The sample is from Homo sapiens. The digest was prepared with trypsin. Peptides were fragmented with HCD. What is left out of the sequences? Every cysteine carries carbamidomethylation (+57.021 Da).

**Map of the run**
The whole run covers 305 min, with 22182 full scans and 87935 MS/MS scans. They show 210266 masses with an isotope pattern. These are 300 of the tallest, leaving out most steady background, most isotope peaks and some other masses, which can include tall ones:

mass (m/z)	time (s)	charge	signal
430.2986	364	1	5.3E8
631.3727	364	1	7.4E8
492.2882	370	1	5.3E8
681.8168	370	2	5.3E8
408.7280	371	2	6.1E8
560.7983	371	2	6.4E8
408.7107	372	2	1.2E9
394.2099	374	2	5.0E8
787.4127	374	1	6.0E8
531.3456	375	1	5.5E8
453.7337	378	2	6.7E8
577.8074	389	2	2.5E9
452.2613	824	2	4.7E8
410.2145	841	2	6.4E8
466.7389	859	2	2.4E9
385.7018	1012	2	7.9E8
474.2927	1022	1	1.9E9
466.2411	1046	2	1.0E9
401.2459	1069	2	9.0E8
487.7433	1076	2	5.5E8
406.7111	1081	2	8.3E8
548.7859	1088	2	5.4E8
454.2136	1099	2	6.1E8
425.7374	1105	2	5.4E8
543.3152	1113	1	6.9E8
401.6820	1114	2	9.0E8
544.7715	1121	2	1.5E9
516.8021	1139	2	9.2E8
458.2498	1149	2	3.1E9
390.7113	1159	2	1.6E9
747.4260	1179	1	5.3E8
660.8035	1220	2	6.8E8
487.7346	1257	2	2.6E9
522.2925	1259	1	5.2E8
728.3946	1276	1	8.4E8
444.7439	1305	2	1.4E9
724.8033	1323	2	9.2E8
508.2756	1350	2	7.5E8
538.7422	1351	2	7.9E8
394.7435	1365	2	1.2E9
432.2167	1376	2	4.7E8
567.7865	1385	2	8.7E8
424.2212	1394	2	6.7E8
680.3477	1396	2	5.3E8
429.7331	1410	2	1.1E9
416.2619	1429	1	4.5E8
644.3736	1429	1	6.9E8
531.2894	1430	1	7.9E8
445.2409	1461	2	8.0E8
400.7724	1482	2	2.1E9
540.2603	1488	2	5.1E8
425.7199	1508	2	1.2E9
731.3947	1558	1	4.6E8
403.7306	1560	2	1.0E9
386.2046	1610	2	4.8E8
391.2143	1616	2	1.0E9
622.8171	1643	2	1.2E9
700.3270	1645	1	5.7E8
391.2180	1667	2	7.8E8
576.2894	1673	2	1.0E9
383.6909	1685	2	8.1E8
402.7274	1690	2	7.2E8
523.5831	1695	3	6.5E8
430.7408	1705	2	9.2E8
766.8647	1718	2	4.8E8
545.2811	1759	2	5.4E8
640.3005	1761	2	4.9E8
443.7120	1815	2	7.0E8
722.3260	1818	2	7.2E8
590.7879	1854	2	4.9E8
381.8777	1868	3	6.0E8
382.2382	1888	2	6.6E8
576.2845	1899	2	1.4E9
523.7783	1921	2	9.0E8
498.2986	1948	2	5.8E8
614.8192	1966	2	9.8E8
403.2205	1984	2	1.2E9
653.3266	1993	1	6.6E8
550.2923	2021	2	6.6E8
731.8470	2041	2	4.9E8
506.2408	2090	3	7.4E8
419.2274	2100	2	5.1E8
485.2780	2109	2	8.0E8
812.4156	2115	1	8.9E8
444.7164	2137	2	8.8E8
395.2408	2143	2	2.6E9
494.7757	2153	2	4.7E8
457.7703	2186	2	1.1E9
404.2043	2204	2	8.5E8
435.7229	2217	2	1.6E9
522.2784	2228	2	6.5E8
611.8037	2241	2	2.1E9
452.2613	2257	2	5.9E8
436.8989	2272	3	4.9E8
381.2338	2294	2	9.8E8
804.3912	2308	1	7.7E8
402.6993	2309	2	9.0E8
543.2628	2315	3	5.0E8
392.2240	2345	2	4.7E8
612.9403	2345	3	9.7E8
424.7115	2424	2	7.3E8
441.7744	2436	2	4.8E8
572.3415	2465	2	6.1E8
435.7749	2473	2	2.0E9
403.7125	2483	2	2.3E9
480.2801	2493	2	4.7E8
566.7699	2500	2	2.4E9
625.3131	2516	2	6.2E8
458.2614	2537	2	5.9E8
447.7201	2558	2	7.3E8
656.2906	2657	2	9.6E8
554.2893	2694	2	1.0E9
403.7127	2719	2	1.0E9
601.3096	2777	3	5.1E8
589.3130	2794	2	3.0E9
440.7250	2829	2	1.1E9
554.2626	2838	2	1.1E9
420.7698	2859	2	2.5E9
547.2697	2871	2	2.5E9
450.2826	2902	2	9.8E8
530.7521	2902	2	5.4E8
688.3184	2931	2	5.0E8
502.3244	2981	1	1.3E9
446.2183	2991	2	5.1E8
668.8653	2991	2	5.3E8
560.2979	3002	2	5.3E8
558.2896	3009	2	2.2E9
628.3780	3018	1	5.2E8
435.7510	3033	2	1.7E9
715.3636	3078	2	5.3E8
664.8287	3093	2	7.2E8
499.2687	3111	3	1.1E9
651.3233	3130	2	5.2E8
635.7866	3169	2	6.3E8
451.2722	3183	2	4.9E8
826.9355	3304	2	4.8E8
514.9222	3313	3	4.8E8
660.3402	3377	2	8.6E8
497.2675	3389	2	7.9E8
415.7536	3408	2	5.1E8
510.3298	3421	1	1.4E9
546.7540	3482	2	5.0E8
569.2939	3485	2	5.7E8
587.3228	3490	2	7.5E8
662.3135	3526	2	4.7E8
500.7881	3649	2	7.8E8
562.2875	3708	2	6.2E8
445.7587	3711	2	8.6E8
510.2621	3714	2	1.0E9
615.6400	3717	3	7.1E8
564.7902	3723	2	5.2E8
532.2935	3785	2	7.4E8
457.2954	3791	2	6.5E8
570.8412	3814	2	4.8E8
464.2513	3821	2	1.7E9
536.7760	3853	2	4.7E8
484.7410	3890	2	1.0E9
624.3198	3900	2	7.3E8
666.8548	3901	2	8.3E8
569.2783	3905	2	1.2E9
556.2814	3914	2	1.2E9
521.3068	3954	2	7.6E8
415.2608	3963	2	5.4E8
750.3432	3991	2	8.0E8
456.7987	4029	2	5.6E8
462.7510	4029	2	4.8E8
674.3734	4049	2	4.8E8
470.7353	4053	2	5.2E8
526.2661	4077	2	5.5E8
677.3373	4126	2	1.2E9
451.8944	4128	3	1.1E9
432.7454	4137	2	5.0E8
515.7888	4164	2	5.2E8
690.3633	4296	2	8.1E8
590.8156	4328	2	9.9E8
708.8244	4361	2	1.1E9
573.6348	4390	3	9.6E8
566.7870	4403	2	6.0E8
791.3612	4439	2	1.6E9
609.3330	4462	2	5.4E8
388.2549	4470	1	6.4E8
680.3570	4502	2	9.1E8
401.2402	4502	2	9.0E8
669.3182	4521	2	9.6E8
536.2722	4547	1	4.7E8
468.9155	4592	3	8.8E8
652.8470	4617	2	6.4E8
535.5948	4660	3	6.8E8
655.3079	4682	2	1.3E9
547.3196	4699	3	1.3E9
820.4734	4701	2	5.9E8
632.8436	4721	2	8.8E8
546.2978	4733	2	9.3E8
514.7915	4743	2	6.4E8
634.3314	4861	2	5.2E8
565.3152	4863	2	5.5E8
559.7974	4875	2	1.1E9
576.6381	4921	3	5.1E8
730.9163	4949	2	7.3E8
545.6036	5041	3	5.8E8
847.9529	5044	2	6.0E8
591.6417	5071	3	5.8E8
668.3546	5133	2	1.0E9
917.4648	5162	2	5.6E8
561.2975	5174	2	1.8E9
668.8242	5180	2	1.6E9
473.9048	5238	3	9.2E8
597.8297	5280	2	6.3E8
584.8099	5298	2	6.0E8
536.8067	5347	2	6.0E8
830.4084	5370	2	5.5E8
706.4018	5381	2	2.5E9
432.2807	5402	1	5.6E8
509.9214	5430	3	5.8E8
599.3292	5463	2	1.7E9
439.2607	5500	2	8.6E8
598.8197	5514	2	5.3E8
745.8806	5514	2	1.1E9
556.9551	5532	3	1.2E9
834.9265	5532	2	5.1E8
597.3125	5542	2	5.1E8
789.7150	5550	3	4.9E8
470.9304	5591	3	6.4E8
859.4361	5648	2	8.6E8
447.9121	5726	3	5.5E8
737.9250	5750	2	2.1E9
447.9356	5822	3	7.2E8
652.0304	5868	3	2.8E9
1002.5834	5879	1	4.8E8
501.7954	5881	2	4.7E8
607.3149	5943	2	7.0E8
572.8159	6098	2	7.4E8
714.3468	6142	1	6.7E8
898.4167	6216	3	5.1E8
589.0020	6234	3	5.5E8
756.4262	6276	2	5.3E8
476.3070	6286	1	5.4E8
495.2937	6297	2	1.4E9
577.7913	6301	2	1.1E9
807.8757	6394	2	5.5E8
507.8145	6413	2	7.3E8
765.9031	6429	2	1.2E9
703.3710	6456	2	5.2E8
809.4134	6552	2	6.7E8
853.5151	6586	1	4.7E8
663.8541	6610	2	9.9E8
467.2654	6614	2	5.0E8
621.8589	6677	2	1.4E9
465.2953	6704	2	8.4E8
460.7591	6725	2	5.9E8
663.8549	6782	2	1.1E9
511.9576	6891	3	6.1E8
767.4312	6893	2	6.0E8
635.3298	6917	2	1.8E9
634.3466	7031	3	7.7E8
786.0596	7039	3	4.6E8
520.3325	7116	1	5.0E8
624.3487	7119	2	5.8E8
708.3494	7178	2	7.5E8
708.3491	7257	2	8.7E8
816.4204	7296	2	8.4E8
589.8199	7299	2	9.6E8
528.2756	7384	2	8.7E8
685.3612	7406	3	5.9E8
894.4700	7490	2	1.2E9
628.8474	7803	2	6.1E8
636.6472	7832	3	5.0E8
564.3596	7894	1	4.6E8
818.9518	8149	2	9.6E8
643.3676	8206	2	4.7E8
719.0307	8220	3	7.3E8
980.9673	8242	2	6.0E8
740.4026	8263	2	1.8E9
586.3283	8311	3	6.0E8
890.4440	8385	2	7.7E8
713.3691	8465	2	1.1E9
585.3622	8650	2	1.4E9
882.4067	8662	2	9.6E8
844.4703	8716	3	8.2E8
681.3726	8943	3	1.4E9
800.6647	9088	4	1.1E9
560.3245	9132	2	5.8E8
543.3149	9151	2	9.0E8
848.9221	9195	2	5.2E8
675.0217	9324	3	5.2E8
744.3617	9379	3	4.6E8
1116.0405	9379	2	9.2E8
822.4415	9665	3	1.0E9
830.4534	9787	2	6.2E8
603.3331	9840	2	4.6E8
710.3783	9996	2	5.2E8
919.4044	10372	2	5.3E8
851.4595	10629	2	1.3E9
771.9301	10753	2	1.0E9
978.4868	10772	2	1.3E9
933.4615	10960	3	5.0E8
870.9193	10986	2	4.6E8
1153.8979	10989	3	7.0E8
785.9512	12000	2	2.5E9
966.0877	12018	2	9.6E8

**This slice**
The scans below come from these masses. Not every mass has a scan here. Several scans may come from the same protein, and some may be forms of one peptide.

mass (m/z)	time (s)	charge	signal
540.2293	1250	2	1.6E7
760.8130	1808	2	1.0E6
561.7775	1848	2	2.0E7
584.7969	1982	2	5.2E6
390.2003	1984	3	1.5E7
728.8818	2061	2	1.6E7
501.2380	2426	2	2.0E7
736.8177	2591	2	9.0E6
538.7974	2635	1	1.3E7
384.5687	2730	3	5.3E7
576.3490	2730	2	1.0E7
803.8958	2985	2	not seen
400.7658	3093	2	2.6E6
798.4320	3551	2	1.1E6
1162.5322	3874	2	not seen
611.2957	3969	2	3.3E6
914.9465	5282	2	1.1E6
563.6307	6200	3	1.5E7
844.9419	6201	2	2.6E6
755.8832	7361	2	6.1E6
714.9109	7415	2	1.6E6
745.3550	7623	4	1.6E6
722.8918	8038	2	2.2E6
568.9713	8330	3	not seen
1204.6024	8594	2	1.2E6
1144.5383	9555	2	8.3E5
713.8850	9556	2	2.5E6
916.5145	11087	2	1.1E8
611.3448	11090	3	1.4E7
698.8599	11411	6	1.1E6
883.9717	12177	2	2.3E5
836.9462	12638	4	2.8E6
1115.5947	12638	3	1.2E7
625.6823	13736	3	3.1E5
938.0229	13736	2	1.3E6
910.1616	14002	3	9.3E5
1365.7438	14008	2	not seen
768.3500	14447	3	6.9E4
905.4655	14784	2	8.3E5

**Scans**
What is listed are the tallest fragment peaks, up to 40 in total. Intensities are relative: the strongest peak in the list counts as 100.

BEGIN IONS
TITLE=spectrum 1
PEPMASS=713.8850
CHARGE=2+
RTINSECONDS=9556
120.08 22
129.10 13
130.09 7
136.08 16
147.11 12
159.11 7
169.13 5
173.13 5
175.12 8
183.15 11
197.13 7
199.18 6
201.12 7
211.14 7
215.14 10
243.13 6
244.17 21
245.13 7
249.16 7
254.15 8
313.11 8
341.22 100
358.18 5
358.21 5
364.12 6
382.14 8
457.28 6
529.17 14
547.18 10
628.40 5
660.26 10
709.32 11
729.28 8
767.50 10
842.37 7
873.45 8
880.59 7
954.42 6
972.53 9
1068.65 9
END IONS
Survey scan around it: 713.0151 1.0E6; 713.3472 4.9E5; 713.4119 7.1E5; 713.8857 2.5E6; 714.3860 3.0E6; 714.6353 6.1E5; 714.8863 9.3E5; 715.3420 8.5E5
Potential peptides: {"GN(-17.03)GTSM(+15.99)ISLIIPPK": "35%"}
Peak identities: y1-H2O = 129.10; y1-NH3 = 130.09; y1 = 147.11; IS-CO internal = 173.13; IP-CO internal = 183.15; IS internal = 201.12; IP internal = 211.14; y2 = 244.17; b4 = 313.11; y3 = 341.22; b5-H2O = 382.14; b6-H2O = 529.17; b6 = 547.18; b7 = 660.26; b8-H2O = 729.28; y7 = 767.50; b9-H2O = 842.37; y8 = 880.59

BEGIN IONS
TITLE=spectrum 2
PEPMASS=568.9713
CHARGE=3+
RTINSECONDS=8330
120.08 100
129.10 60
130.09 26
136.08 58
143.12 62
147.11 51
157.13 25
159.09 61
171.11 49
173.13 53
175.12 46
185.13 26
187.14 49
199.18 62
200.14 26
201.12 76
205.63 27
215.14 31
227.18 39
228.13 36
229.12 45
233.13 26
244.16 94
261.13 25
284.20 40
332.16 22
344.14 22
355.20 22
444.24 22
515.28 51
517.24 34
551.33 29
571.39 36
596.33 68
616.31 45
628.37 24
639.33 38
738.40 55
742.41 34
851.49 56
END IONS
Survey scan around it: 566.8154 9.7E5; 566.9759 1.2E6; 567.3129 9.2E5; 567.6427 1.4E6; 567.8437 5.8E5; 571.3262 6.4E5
Potential peptides: {"SRPPLQDDLLFFEK": "60%", "VASGLNPSIQKASNYR": "5%"}
More than one peptide fits the precursor and some of the fragments.
Peak identities (first sequence): F immonium = 120.08; y1-H2O = 129.10; y1-NH3 = 130.09; y1 = 147.11; b5 = 551.33

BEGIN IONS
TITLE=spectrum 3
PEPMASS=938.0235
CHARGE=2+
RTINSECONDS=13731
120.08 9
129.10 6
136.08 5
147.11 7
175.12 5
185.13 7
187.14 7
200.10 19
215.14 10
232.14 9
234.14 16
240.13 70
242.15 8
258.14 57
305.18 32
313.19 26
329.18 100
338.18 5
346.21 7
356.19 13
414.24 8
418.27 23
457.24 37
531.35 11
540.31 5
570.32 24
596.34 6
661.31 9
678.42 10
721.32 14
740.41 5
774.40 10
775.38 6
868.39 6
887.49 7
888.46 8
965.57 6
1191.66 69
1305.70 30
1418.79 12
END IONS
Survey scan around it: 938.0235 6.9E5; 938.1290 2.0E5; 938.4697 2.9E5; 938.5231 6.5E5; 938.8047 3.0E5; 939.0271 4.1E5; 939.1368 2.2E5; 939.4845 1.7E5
Potential peptides: {"(+43.01)-TLAQLNPESSLFIIASK": "90%"}
Peak identities: F immonium = 120.08; y1-H2O = 129.10; y1 = 147.11; LA internal = 185.13; AQ internal = 200.10; y2 = 234.14; b2-H2O = 240.13; QL internal = 242.15; b2 = 258.14; y3 = 305.18; LAQ internal = 313.19; b3 = 329.18; QLN internal = 356.19; y4 = 418.27; b4 = 457.24; y5 = 531.35; b5 = 570.32; y11(2+) = 596.34; PESSLF internal = 661.31; y6 = 678.42; y9 = 965.57; y11 = 1191.66; y12 = 1305.70; y13 = 1418.79

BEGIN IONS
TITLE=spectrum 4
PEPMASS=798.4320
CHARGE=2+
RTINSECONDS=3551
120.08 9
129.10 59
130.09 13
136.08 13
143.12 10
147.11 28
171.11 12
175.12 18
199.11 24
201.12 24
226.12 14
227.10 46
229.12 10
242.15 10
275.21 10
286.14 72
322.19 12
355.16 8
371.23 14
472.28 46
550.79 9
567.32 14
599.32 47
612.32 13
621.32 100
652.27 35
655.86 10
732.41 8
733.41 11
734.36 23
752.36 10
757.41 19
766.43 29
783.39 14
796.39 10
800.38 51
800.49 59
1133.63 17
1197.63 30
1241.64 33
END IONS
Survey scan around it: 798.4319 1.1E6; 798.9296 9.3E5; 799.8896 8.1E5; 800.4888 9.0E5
Potential peptides: {"AVDIPHM(+15.99)DIEALKK": "90%"}
Peak identities: y1-H2O = 129.10; y1-NH3 = 130.09; a2 = 143.12; y1 = 147.11; b2 = 171.11; y2 = 275.21; b3 = 286.14; y9(2+) = 550.79; y10-CH4SO(2+) = 567.32; y10(2+) = 599.32; y11(2+) = 655.86; precursor-CH4SO(2+) = 766.43; y10-CH4SO = 1133.63; y10 = 1197.63

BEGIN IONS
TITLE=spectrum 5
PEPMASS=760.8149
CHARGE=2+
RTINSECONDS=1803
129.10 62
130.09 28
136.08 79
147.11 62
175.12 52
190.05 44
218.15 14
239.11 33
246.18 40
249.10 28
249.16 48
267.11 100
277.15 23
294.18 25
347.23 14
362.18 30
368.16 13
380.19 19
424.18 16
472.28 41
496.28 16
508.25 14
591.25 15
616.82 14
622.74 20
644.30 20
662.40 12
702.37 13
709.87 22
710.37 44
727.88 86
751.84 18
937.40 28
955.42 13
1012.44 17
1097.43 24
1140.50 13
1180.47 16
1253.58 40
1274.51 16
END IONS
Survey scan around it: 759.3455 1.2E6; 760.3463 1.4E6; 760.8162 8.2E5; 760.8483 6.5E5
Potential peptides: {"YIM(+15.99)CGSDEM(+15.99)NIR": "90%"}
Peak identities: Y immonium = 136.08; y1 = 175.12; a2 = 249.16; b2 = 277.15; b3 = 424.18; y10(2+) = 622.74; y8 = 937.40; y9 = 1097.43; y10-CH4SO = 1180.47
Likely co-fragmented peptide: HELQANCYEEVK, charge 2, m/z 760.34; its peaks: y1 = 147.11; y2 = 246.18; b2 = 267.11; b3 = 380.19; b4 = 508.25; y8 = 1012.44; y9 = 1140.50; y10 = 1253.58; b10 = 1274.51

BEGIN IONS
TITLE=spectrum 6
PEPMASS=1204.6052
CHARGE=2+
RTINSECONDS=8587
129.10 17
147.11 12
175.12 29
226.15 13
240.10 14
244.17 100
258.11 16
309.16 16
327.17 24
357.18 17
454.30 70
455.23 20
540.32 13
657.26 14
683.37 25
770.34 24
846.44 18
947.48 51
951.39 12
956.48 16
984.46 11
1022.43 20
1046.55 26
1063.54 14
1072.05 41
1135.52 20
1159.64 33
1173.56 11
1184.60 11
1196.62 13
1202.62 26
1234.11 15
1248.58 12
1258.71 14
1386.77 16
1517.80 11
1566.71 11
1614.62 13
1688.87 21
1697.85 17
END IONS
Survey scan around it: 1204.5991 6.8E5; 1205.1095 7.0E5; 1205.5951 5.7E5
Potential peptides: no confident match

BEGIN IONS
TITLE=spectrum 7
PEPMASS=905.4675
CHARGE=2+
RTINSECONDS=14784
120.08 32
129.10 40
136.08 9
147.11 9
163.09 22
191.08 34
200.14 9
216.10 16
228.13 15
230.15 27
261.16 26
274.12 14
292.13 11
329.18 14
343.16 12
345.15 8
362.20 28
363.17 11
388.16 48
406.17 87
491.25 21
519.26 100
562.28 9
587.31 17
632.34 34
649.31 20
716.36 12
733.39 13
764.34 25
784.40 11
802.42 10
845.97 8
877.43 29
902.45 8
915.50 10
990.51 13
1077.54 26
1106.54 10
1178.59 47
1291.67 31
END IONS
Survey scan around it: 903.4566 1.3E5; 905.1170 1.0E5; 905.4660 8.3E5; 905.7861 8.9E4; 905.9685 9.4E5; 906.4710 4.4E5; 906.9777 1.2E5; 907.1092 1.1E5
Potential peptides: {"(+43.01)-FTNLLTSILDSAETKN": "90%"}
Peak identities: F immonium = 120.08; a1 = 163.09; b1 = 191.08; NL-CO internal = 200.14; TN internal = 216.10; NL internal = 228.13; TK internal = 230.15; y2 = 261.16; b2 = 292.13; TNL internal = 329.18; y3 = 362.20; b3-H2O = 388.16; b3 = 406.17; b4 = 519.26; y5 = 562.28; b5 = 632.34; y6 = 649.31; b6-NH3 = 716.36; b6 = 733.39; y7 = 764.34; y8 = 877.43; b8-H2O = 915.50; y9 = 990.51; y10 = 1077.54; y11 = 1178.59; y12 = 1291.67

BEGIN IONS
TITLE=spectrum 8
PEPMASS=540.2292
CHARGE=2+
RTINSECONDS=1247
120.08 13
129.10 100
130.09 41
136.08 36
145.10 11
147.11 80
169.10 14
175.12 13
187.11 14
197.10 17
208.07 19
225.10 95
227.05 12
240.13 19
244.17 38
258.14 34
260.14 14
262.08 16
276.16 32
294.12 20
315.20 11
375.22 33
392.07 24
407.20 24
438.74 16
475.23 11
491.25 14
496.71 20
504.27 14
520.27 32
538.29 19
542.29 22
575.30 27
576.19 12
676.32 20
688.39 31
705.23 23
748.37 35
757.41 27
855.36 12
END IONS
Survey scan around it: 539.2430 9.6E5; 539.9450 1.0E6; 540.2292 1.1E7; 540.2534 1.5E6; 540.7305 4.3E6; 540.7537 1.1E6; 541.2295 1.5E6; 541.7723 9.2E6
Potential peptides: {"(+43.01)-SDSQDEVEK": "90%"}
Peak identities: y1-H2O = 129.10; y1-NH3 = 130.09; y1 = 147.11; y2-H2O = 258.14; y2 = 276.16; y3 = 375.22; y4 = 504.27; b5 = 576.19; b6 = 705.23

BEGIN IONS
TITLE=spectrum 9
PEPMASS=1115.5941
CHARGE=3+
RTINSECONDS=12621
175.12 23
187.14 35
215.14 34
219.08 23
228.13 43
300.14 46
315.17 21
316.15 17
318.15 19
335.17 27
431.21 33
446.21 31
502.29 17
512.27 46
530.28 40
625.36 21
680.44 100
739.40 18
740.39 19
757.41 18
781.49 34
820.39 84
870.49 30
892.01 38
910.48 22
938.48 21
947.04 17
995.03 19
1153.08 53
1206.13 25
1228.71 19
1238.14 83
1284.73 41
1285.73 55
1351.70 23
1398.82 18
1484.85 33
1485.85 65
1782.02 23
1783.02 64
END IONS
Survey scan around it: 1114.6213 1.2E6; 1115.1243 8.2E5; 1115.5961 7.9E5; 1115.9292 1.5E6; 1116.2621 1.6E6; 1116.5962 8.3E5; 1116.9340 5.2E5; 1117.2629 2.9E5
Potential peptides: {"TITDVINIGIGGSDLGPLM(+15.99)VTEALKPYSSGGPR": "90%"}
Peak identities: y1 = 175.12; a2 = 187.14; b2 = 215.14; IN internal = 228.13; IGGS internal = 315.17; TDV internal = 316.15; b4 = 431.21; a5 = 502.29; b5-H2O = 512.27; b5 = 530.28; b6-H2O = 625.36; b7-H2O = 739.40; b7-NH3 = 740.39; b7 = 757.41; y8 = 820.39; b8 = 870.49; b9-NH3 = 910.48; y18(2+) = 938.48; y19(2+) = 995.03; y23(2+) = 1153.08; y25-CH4SO(2+) = 1206.13; y25(2+) = 1238.14; y27(2+) = 1351.70
Likely co-fragmented peptide: MSVQPTVSLGGFEITPPVVLR, charge 2, m/z 1114.12; its peaks: b2 = 219.08; b3 = 318.15; b4 = 446.21; y6 = 680.44; y7 = 781.49; y12 = 1284.73; y14 = 1484.85; y17 = 1782.02

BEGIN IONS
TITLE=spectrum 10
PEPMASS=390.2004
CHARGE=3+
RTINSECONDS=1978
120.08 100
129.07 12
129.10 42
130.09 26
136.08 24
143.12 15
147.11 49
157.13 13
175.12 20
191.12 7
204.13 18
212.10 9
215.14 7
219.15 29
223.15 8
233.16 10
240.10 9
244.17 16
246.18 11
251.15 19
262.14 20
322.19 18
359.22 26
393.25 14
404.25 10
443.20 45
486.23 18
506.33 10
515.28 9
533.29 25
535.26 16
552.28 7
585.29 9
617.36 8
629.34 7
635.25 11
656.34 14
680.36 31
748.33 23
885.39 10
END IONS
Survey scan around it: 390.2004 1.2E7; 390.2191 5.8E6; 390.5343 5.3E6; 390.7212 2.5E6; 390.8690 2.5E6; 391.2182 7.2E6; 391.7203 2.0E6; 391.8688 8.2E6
Potential peptides: {"VALHLDEEDK": "99%"}
Peak identities: y1-H2O = 129.10; y1-NH3 = 130.09; a2 = 143.12; y1 = 147.11; y2 = 262.14; ALH internal = 322.19; y7(2+) = 443.20; y9(2+) = 535.26; y5 = 635.25; y6 = 748.33; y7 = 885.39

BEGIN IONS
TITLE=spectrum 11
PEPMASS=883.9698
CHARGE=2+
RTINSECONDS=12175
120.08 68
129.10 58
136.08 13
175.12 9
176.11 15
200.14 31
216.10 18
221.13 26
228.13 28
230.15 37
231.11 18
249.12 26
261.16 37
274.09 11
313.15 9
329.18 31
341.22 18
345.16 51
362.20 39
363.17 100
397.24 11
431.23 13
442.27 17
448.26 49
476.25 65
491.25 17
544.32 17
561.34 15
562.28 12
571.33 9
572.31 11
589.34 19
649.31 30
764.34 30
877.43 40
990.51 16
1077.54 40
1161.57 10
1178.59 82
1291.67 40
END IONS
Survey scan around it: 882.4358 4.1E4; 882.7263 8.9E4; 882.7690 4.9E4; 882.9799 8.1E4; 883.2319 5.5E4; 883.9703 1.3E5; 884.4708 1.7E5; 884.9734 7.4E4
Relative to scan 7, the neutral mass is about 43.00 Da lighter. The peaks in common include scan 7's y3, y6, y7, y8, y9, y10, y11 and y12. Moved by the same mass: scan 7's b3 to 363.17, b4 to 476.25, b5 to 589.34.
Potential peptides: {"FTNLLTSILDSAETKN": "90%"}
Peak identities: F immonium = 120.08; NL-CO internal = 200.14; TN internal = 216.10; a2 = 221.13; NL internal = 228.13; TK internal = 230.15; b2-H2O = 231.11; b2 = 249.12; y2 = 261.16; TNL internal = 329.18; NLL internal = 341.22; b3-H2O = 345.16; y3 = 362.20; b3 = 363.17; TNLL internal = 442.27; a4 = 448.26; b4 = 476.25; y4 = 491.25; a5 = 561.34; b5-H2O = 571.33; b5-NH3 = 572.31; b5 = 589.34; y6 = 649.31; y7 = 764.34; y8 = 877.43; y9 = 990.51; y10 = 1077.54; y11-NH3 = 1161.57; y11 = 1178.59; y12 = 1291.67

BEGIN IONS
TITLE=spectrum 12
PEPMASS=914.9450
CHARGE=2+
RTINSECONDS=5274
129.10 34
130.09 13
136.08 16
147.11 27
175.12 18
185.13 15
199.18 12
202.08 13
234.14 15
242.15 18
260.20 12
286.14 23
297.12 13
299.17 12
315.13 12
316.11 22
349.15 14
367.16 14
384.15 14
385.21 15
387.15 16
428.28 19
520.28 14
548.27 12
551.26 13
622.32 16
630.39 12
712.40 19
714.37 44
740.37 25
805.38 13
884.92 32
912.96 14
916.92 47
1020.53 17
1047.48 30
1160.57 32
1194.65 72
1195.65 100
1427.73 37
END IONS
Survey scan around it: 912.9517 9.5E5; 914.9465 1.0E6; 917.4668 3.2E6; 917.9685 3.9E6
Potential peptides: {"EANSPGIINQWQQESK": "90%"}
Peak identities: y1-H2O = 129.10; y1-NH3 = 130.09; y1 = 147.11; y2 = 234.14; b3-H2O = 297.12; b3 = 315.13; b4-H2O = 384.15; y12(2+) = 714.37; y6 = 805.38; y8 = 1047.48; y9 = 1160.57; y12 = 1427.73

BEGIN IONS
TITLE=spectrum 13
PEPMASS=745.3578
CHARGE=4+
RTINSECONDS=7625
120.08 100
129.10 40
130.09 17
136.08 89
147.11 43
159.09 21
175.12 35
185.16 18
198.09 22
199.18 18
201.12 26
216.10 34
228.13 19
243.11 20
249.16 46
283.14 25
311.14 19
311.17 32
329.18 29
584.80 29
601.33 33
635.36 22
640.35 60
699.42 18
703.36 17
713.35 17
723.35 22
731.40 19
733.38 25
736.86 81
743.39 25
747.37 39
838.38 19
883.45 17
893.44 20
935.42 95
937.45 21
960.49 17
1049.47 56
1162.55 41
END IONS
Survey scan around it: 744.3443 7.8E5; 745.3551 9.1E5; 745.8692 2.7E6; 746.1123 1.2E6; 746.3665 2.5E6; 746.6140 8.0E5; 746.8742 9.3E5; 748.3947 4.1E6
Potential peptides: {"IAQNDHDLGDM(+15.99)STVADPSVISHLFSHR": "60%"}
Peak identities: F immonium = 120.08; y1 = 175.12; y11(2+) = 640.35; y13(2+) = 733.38; y7 = 883.45; b26(3+) = 935.42

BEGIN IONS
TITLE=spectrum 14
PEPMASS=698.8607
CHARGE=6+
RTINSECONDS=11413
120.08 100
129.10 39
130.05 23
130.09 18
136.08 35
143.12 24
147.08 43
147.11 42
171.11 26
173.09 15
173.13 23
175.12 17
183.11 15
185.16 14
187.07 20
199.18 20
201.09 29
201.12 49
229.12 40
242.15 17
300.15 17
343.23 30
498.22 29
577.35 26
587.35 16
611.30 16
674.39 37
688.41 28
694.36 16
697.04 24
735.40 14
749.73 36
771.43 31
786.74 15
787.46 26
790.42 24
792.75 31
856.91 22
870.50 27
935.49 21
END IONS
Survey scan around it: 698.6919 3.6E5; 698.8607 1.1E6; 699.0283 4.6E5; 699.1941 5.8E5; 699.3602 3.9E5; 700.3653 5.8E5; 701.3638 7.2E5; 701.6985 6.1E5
Potential peptides: {"IDDM(+15.99)LNVSGHLLSTAEVESALVEHEAVAEAAVVGHPHPVK picked at isotope +1": "85%"}
Peak identities: y1-H2O = 129.10; y1-NH3 = 130.09; y1 = 147.11; a2 = 201.12; b2 = 229.12; AVA internal = 242.15; AEV internal = 300.15; y3 = 343.23; y5 = 577.35; y20(3+) = 697.04; y22(3+) = 749.73; y7 = 771.43; y23(3+) = 792.75; b16(2+) = 856.91; y8 = 870.50

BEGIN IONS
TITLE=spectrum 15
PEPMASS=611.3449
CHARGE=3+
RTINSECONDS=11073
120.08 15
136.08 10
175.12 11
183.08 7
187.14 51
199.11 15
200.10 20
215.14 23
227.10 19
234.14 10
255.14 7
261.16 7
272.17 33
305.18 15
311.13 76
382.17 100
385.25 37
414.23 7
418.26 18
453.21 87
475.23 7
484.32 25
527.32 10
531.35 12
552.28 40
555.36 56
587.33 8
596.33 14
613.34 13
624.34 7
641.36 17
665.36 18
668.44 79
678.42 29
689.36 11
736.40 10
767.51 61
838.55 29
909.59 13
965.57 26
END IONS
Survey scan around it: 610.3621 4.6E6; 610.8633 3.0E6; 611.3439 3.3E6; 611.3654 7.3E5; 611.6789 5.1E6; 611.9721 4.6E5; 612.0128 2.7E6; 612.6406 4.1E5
Relative to scan 3, the neutral mass is about 43.02 Da lighter. Shared peaks include that scan's y2, y3, y4, y5, y6, y9 and y11(2+).
Potential peptides: {"TLAQLNPESSLFIIASK": "99%"}
Peak identities: F immonium = 120.08; a2 = 187.14; b2 = 215.14; y2 = 234.14; y3 = 305.18; b4 = 414.23; y4 = 418.26; b5 = 527.32; y5 = 531.35; y11-H2O(2+) = 587.33; y11(2+) = 596.33; b6 = 641.36; y6 = 678.42; y9 = 965.57

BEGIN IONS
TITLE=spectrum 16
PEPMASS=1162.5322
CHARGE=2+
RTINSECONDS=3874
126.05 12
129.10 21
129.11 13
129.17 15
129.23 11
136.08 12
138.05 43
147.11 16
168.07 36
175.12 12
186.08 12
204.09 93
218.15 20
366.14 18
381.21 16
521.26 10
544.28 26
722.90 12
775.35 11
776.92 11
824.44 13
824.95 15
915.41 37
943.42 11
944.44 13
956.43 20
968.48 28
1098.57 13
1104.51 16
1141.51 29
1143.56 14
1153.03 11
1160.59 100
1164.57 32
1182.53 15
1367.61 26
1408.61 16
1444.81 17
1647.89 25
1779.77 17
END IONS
Potential peptides: {"DRVAGESAEPEPEPEADYYAK picked at isotope +1": "90%"}
Peak identities: y1-H2O = 129.10; R immonium = 129.11; Y immonium = 136.08; y1 = 147.11; y2 = 218.15; y3 = 381.21; y4 = 544.28; b9 = 915.41; y8 = 956.43; y20(2+) = 1104.51; b11 = 1141.51; precursor-H2O(2+) = 1153.03; y10 = 1182.53; b13 = 1367.61; y12 = 1408.61; b17 = 1779.77

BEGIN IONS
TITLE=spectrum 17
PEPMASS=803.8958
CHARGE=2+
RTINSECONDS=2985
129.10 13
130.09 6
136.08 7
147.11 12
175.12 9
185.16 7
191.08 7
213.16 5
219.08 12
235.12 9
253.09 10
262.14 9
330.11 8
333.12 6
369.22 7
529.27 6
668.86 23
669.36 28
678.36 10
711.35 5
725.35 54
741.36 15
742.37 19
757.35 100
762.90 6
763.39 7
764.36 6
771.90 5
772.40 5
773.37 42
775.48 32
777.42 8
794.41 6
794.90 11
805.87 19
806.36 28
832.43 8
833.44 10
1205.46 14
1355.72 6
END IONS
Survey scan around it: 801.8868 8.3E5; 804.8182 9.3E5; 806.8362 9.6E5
Potential peptides: {"VLM(+15.99)VETHNEIYDK": "90%"}
Peak identities: y1-H2O = 129.10; y1-NH3 = 130.09; Y immonium = 136.08; y1 = 147.11; a2 = 185.16; b2 = 213.16; y2 = 262.14; precursor-CH4SO(2+) = 771.90; precursor-CH4SO(2+) 13C = 772.40; precursor-H2O(2+) = 794.90

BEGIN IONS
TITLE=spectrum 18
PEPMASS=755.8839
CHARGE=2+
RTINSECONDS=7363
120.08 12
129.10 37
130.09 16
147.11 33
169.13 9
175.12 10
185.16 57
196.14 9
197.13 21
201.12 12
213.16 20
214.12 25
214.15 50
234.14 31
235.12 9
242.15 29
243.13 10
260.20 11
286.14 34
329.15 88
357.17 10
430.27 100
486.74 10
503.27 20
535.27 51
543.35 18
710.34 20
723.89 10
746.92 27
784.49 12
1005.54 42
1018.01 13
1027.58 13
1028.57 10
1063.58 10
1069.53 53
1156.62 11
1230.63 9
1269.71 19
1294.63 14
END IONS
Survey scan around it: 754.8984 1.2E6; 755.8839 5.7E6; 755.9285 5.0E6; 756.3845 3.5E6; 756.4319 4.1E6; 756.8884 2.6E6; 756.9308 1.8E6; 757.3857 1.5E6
Potential peptides: {"(+43.01)-AVDIPHM(+15.99)DIEALK": "85%"}
Peak identities: y1-H2O = 129.10; y1-NH3 = 130.09; y1 = 147.11; b2 = 214.12; y2 = 260.20; b3 = 329.15; y8(2+) = 486.74; y9-CH4SO(2+) = 503.27; y9(2+) = 535.27; precursor-CH4SO(2+) = 723.89; y9-CH4SO = 1005.54; y9 = 1069.53

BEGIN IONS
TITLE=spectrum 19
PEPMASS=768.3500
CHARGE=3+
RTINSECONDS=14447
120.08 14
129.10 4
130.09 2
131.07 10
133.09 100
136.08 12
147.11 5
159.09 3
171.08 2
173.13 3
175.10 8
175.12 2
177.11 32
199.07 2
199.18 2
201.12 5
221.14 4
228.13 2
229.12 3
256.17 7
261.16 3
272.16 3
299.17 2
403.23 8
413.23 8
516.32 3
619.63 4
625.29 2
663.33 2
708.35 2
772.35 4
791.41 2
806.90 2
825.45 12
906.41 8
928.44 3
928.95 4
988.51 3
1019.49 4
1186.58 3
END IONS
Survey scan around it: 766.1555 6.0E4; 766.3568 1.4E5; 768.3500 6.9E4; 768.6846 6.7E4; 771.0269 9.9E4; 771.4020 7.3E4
Potential peptides: {"ESDDPM(+15.99)AYIHFTAEGEVTFK": "60%"}
Peak identities: F immonium = 120.08; y1-H2O = 129.10; y1-NH3 = 130.09; Y immonium = 136.08; y1 = 147.11; b2-H2O = 199.07; y6-NH3 = 663.33; y14(2+) = 806.90; y16(2+) = 928.95

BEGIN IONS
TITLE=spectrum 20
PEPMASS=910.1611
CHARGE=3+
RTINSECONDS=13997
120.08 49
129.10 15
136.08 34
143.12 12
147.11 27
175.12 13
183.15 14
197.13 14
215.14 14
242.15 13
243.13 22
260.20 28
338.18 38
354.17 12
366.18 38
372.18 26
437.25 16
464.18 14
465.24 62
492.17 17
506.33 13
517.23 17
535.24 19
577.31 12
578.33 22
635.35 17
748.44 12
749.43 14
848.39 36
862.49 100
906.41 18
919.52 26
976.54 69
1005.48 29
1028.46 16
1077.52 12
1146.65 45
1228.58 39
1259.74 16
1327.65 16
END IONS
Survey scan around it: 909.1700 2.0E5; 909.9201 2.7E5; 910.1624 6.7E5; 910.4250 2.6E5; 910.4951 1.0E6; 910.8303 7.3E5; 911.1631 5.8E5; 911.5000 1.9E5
Potential peptides: {"ELEYLEEVPPGNVLGIGGLQDFVLK": "90%"}
Peak identities: F immonium = 120.08; y1-H2O = 129.10; Y immonium = 136.08; y1 = 147.11; VP internal = 197.13; a2 = 215.14; LQ internal = 242.15; b2 = 243.13; y2 = 260.20; b3-H2O = 354.17; PPGN internal = 366.18; b3 = 372.18; PPGNV internal = 465.24; y4 = 506.33; b4-H2O = 517.23; b4 = 535.24; PPGNVL internal = 578.33; b7 = 906.41; y8 = 919.52; y9 = 976.54; b8 = 1005.48; y11 = 1146.65; y12 = 1259.74

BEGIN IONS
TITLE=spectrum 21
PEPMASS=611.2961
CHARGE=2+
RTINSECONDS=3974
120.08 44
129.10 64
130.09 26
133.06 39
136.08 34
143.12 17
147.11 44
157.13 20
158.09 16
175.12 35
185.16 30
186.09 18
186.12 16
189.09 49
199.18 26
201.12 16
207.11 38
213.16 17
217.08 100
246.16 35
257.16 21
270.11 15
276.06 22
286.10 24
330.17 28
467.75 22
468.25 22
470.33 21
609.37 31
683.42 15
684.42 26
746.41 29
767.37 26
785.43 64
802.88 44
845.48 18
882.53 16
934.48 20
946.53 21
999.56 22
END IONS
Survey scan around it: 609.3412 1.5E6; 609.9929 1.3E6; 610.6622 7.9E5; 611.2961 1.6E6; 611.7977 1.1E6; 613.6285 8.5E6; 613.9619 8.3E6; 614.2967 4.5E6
Potential peptides: {"DCTVEM(+15.99)PILK": "99%"}
Peak identities: y1-H2O = 129.10; y1-NH3 = 130.09; y1 = 147.11; b2 = 276.06; y4 = 470.33; y6 = 746.41; y7 = 845.48; y8-CH4SO = 882.53; y8 = 946.53

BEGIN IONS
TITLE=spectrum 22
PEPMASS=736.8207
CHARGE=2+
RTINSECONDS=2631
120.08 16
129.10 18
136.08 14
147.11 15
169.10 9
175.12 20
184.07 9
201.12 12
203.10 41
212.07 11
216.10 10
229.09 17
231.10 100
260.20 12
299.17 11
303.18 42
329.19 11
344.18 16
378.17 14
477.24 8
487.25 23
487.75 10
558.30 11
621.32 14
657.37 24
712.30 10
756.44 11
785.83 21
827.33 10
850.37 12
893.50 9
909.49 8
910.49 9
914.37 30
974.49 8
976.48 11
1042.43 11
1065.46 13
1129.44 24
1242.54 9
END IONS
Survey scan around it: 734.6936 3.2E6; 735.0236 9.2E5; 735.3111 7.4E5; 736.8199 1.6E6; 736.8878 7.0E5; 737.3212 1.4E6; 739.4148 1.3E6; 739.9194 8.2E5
Potential peptides: {"TELSQSDM(+15.99)FDQR": "99%"}
Peak identities: F immonium = 120.08; y1 = 175.12; LS internal = 201.12; a2 = 203.10; SQ internal = 216.10; b2 = 231.10; y2 = 303.18; b3 = 344.18; y5 = 712.30; y6 = 827.33; y7-CH4SO = 850.37; y7 = 914.37; y8 = 1042.43; y9-CH4SO = 1065.46; y10 = 1242.54

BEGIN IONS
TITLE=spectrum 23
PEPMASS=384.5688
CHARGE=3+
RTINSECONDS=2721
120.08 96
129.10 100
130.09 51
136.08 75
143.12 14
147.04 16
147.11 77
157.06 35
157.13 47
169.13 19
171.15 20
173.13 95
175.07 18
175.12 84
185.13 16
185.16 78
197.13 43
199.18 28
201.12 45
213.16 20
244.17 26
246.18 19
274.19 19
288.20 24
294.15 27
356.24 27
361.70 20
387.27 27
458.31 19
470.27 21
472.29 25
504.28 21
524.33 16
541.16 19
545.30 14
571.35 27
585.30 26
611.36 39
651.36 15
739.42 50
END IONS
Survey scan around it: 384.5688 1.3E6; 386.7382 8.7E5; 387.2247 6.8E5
Potential peptides: {"VLSIQSHVIR": "99%"}
Peak identities: y1 = 175.12; a2 = 185.16; b2 = 213.16; y2 = 288.20; y6-NH3(2+) = 361.70; y3 = 387.27; y8(2+) = 470.27; y4 = 524.33; y5 = 611.36; y6 = 739.42

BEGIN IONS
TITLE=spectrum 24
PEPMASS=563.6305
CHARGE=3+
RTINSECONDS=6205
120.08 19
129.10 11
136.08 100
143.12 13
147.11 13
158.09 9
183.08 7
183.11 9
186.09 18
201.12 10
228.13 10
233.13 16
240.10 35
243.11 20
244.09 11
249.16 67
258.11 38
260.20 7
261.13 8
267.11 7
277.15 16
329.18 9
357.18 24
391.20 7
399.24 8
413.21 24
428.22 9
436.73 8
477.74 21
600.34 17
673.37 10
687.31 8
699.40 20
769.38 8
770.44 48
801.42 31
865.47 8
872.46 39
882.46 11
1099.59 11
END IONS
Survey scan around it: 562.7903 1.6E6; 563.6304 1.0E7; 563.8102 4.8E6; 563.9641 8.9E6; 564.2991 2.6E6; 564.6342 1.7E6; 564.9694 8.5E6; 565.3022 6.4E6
Potential peptides: {"YLNAGAGGIAGAFIHEK": "99%"}
Peak identities: F immonium = 120.08; y1-H2O = 129.10; Y immonium = 136.08; y1 = 147.11; NA-CO internal = 158.09; NA internal = 186.09; LN internal = 228.13; NAG internal = 243.11; a2 = 249.16; HE internal = 267.11; b2 = 277.15; b3 = 391.20; y3 = 413.21; y8-NH3(2+) = 428.22; y8(2+) = 436.73; y5 = 673.37; b8-NH3 = 687.31; y7 = 801.42; y8 = 872.46; y11 = 1099.59

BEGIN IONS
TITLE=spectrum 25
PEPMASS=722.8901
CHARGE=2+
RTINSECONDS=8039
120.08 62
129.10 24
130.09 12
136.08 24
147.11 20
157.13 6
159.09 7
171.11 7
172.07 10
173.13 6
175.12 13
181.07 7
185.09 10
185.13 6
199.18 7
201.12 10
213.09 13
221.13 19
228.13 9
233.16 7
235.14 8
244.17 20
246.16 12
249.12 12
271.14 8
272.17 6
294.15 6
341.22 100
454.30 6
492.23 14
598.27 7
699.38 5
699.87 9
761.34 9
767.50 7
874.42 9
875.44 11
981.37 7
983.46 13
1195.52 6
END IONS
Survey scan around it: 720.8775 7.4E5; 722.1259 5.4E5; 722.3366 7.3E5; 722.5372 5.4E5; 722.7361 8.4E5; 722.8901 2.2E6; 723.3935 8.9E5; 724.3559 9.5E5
Potential peptides: {"GN(+0.98)GTSM(+15.99)ISLIIPPK": "60%"}
Peak identities: y1-H2O = 129.10; y1-NH3 = 130.09; y1 = 147.11; y2 = 244.17; y3 = 341.22; y4 = 454.30; y7 = 767.50

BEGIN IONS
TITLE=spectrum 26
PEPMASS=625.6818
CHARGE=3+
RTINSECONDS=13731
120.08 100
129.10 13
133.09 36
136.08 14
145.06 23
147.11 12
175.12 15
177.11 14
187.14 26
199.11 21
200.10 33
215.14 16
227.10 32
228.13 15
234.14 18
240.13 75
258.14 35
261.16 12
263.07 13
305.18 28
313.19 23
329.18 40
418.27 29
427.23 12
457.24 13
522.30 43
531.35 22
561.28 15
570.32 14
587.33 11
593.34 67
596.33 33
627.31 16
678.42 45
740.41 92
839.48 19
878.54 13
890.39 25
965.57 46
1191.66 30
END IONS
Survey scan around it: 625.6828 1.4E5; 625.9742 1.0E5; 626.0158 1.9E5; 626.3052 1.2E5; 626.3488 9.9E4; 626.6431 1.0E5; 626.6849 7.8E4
Same neutral mass as scan 3, at another charge and at about the same time. The peaks in common include that scan's y2, y3, y4, y5, y6, y9, y11 and y11(2+).
Potential peptides: {"(+43.01)-TLAQLNPESSLFIIASK": "90%"}
Peak identities: F immonium = 120.08; y1-H2O = 129.10; b1 = 145.06; y1 = 147.11; PE-CO internal = 199.11; AQ internal = 200.10; PE internal = 227.10; LN internal = 228.13; y2 = 234.14; b2-H2O = 240.13; b2 = 258.14; LF internal = 261.16; y3 = 305.18; LAQ internal = 313.19; b3 = 329.18; y4 = 418.27; AQLN internal = 427.23; b4 = 457.24; y5 = 531.35; b5 = 570.32; y11-H2O(2+) = 587.33; y11(2+) = 596.33; y6 = 678.42; y8 = 878.54; y9 = 965.57; y11 = 1191.66

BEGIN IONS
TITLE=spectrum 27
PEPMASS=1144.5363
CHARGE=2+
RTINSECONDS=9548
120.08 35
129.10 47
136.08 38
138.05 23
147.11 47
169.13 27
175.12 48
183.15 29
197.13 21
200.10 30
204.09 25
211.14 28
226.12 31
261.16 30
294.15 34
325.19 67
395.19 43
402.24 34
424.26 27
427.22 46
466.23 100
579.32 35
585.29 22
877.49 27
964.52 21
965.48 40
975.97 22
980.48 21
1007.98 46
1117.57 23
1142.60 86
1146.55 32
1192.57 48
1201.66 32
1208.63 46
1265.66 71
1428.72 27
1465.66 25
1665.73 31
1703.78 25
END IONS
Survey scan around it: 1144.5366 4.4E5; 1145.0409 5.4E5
Potential peptides: {"GESPLTDCYGPFSGQLIATM(+15.99)K": "99%"}
Peak identities: F immonium = 120.08; y1-H2O = 129.10; Y immonium = 136.08; y1 = 147.11; PL-CO internal = 183.15; PL internal = 211.14; y2 = 294.15; y3 = 395.19; y4-CH4SO = 402.24; ESPL internal = 427.22; y4 = 466.23; y5 = 579.32; b6 = 585.29; y8 = 877.49; y9 = 964.52; y18(2+) = 1007.98; y12-CH4SO = 1201.66; y11 = 1208.63; y12 = 1265.66; y13 = 1428.72; y15 = 1703.78

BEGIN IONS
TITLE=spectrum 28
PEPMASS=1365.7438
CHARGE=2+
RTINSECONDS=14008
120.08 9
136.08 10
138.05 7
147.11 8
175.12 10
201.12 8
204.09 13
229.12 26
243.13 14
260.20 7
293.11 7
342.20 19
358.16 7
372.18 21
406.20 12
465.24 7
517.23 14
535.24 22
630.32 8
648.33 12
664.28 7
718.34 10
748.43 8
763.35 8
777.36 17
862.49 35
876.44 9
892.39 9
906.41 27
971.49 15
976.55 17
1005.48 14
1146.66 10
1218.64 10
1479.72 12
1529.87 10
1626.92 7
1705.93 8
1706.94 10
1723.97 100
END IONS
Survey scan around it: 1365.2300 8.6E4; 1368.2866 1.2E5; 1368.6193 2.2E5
Potential peptides: {"ELEYLEEVPPGNVLGIGGLQDFVLK picked at isotope +2": "98%"}
Peak identities: F immonium = 120.08; Y immonium = 136.08; y1 = 147.11; EV-CO internal = 201.12; EV internal = 229.12; b2 = 243.13; y2 = 260.20; EY internal = 293.11; EEV internal = 358.16; b3 = 372.18; LEY internal = 406.20; PPGNV internal = 465.24; b4-H2O = 517.23; b4 = 535.24; b5-H2O = 630.32; b5 = 648.33; b6 = 777.36; b7 = 906.41; y9 = 976.55; b8 = 1005.48; y15 = 1529.87; y16 = 1626.92; y17-NH3 = 1706.94; y17 = 1723.97

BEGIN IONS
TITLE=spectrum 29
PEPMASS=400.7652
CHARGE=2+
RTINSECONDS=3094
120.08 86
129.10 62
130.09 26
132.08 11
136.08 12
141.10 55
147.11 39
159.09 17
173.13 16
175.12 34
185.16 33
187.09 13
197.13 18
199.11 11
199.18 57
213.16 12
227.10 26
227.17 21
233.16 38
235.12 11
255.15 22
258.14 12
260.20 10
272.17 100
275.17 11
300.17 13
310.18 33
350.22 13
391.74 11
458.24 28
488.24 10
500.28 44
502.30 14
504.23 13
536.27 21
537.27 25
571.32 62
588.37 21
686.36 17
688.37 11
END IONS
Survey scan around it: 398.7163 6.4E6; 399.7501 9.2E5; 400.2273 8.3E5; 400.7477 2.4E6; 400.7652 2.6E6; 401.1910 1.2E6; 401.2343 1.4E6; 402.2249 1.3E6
Potential peptides: {"IVISIQK": "90%"}
Peak identities: y1-H2O = 129.10; y1-NH3 = 130.09; y1 = 147.11; a2 = 185.16; b2 = 213.16; y2-NH3 = 258.14; y2 = 275.17; y5 = 588.37

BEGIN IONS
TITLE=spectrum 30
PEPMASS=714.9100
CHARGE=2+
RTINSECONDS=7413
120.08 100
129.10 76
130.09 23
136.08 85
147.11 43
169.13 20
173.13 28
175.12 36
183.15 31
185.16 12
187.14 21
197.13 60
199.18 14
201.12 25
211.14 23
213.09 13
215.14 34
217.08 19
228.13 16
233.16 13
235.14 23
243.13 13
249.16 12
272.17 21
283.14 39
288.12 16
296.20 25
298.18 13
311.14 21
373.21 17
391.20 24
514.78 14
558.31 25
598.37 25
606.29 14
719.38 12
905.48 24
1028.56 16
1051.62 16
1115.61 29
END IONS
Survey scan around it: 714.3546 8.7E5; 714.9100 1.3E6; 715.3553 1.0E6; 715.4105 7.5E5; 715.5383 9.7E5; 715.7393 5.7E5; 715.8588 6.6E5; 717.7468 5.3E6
Potential peptides: {"ITVPLSVISQPM(+15.99)K": "99%"}
Peak identities: y1-H2O = 129.10; y1-NH3 = 130.09; y1 = 147.11; a2 = 187.14; b2-H2O = 197.13; b2 = 215.14; b3-H2O = 296.20; TVP internal = 298.18; y3 = 391.20; y10(2+) = 558.31; y5 = 606.29; y6 = 719.38; y8 = 905.48; y10-CH4SO = 1051.62; y10 = 1115.61

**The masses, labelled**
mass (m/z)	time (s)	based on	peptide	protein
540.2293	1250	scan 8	(+43.01)-SDSQDEVEK	MTFR1
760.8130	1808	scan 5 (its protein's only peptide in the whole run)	YIM(+15.99)CGSDEM(+15.99)NIR	DCAF13 (rests on one peptide)
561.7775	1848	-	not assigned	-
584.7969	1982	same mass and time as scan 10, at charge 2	VALHLDEEDK	KYNU
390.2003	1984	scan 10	VALHLDEEDK	KYNU
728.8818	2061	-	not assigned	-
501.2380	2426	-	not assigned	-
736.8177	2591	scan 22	TELSQSDM(+15.99)FDQR	ETF1
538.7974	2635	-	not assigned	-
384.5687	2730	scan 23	VLSIQSHVIR	PDXK
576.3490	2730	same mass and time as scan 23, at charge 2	VLSIQSHVIR	PDXK
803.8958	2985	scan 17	VLM(+15.99)VETHNEIYDK	TGFB1
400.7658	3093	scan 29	IVISIQK	SAMD4A
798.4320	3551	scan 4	AVDIPHM(+15.99)DIEALKK	RPL10A
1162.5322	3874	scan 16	DRVAGESAEPEPEPEADYYAK picked at isotope +1	TGFB1
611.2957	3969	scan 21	DCTVEM(+15.99)PILK	CTBP1 (or a close relative)
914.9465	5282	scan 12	EANSPGIINQWQQESK	SAMD4A
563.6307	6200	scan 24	YLNAGAGGIAGAFIHEK	KYNU
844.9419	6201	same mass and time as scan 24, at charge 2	YLNAGAGGIAGAFIHEK	KYNU
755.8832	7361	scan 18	(+43.01)-AVDIPHM(+15.99)DIEALK	RPL10A
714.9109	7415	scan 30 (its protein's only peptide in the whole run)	ITVPLSVISQPM(+15.99)K	NFRKB (rests on one peptide)
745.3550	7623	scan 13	IAQNDHDLGDM(+15.99)STVADPSVISHLFSHR (uncertain)	ACSS2, if the peptide is right
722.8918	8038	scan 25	GN(+0.98)GTSM(+15.99)ISLIIPPK (uncertain)	ETF1, if the peptide is right
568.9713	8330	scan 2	SRPPLQDDLLFFEK (uncertain)	MTFR1, if the peptide is right
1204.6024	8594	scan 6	not assigned	-
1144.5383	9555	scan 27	GESPLTDCYGPFSGQLIATM(+15.99)K	EFL1
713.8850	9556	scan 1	GN(-17.03)GTSM(+15.99)ISLIIPPK (only a guess)	ETF1, if the peptide is right
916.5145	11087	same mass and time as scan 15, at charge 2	TLAQLNPESSLFIIASK	GPI
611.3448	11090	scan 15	TLAQLNPESSLFIIASK	GPI
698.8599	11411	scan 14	IDDM(+15.99)LNVSGHLLSTAEVESALVEHEAVAEAAVVGHPHPVK picked at isotope +1	ACSS2
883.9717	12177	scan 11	FTNLLTSILDSAETKN	KYNU
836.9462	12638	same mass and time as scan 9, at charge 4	TITDVINIGIGGSDLGPLM(+15.99)VTEALKPYSSGGPR	GPI
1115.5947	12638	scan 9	TITDVINIGIGGSDLGPLM(+15.99)VTEALKPYSSGGPR	GPI
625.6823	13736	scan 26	(+43.01)-TLAQLNPESSLFIIASK	GPI
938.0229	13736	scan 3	(+43.01)-TLAQLNPESSLFIIASK	GPI
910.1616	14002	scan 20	ELEYLEEVPPGNVLGIGGLQDFVLK	EFL1
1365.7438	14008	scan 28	ELEYLEEVPPGNVLGIGGLQDFVLK picked at isotope +2	EFL1
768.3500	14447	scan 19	ESDDPM(+15.99)AYIHFTAEGEVTFK (uncertain)	HSP90B1, if the peptide is right
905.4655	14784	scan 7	(+43.01)-FTNLLTSILDSAETKN	KYNU

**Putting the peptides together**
- Scans 3, 9, 15 and 26: 2 peptides of Glucose-6-phosphate isomerase (GPI, P06744). These scans cover residues 148-180 and 195-211 of its 558 residues.
- Scans 4 and 18: 2 peptides of Large ribosomal subunit protein uL1 (RPL10A, P62906). These scans cover residues 79-92 of its 217 residues.
- Scans 7, 10, 11 and 24: 3 peptides of Kynureninase (KYNU, Q16719). These scans cover residues 29-38, 277-293 and 450-465 of its 465 residues.
- Scans 12 and 29: 2 peptides of Protein Smaug homolog 1 (SAMD4A, Q9UPU9). These scans cover residues 61-76 and 373-379 of its 718 residues.
- Scans 16 and 17: 2 peptides of Transforming growth factor beta-1 proprotein (TGFB1, P01137). These scans cover residues 86-106 and 111-123 of its 390 residues.
- Scans 20, 27 and 28: 2 peptides of Elongation factor-like GTPase 1 (EFL1, Q7Z2Z2). These scans cover residues 570-594 and 946-966 of its 1120 residues.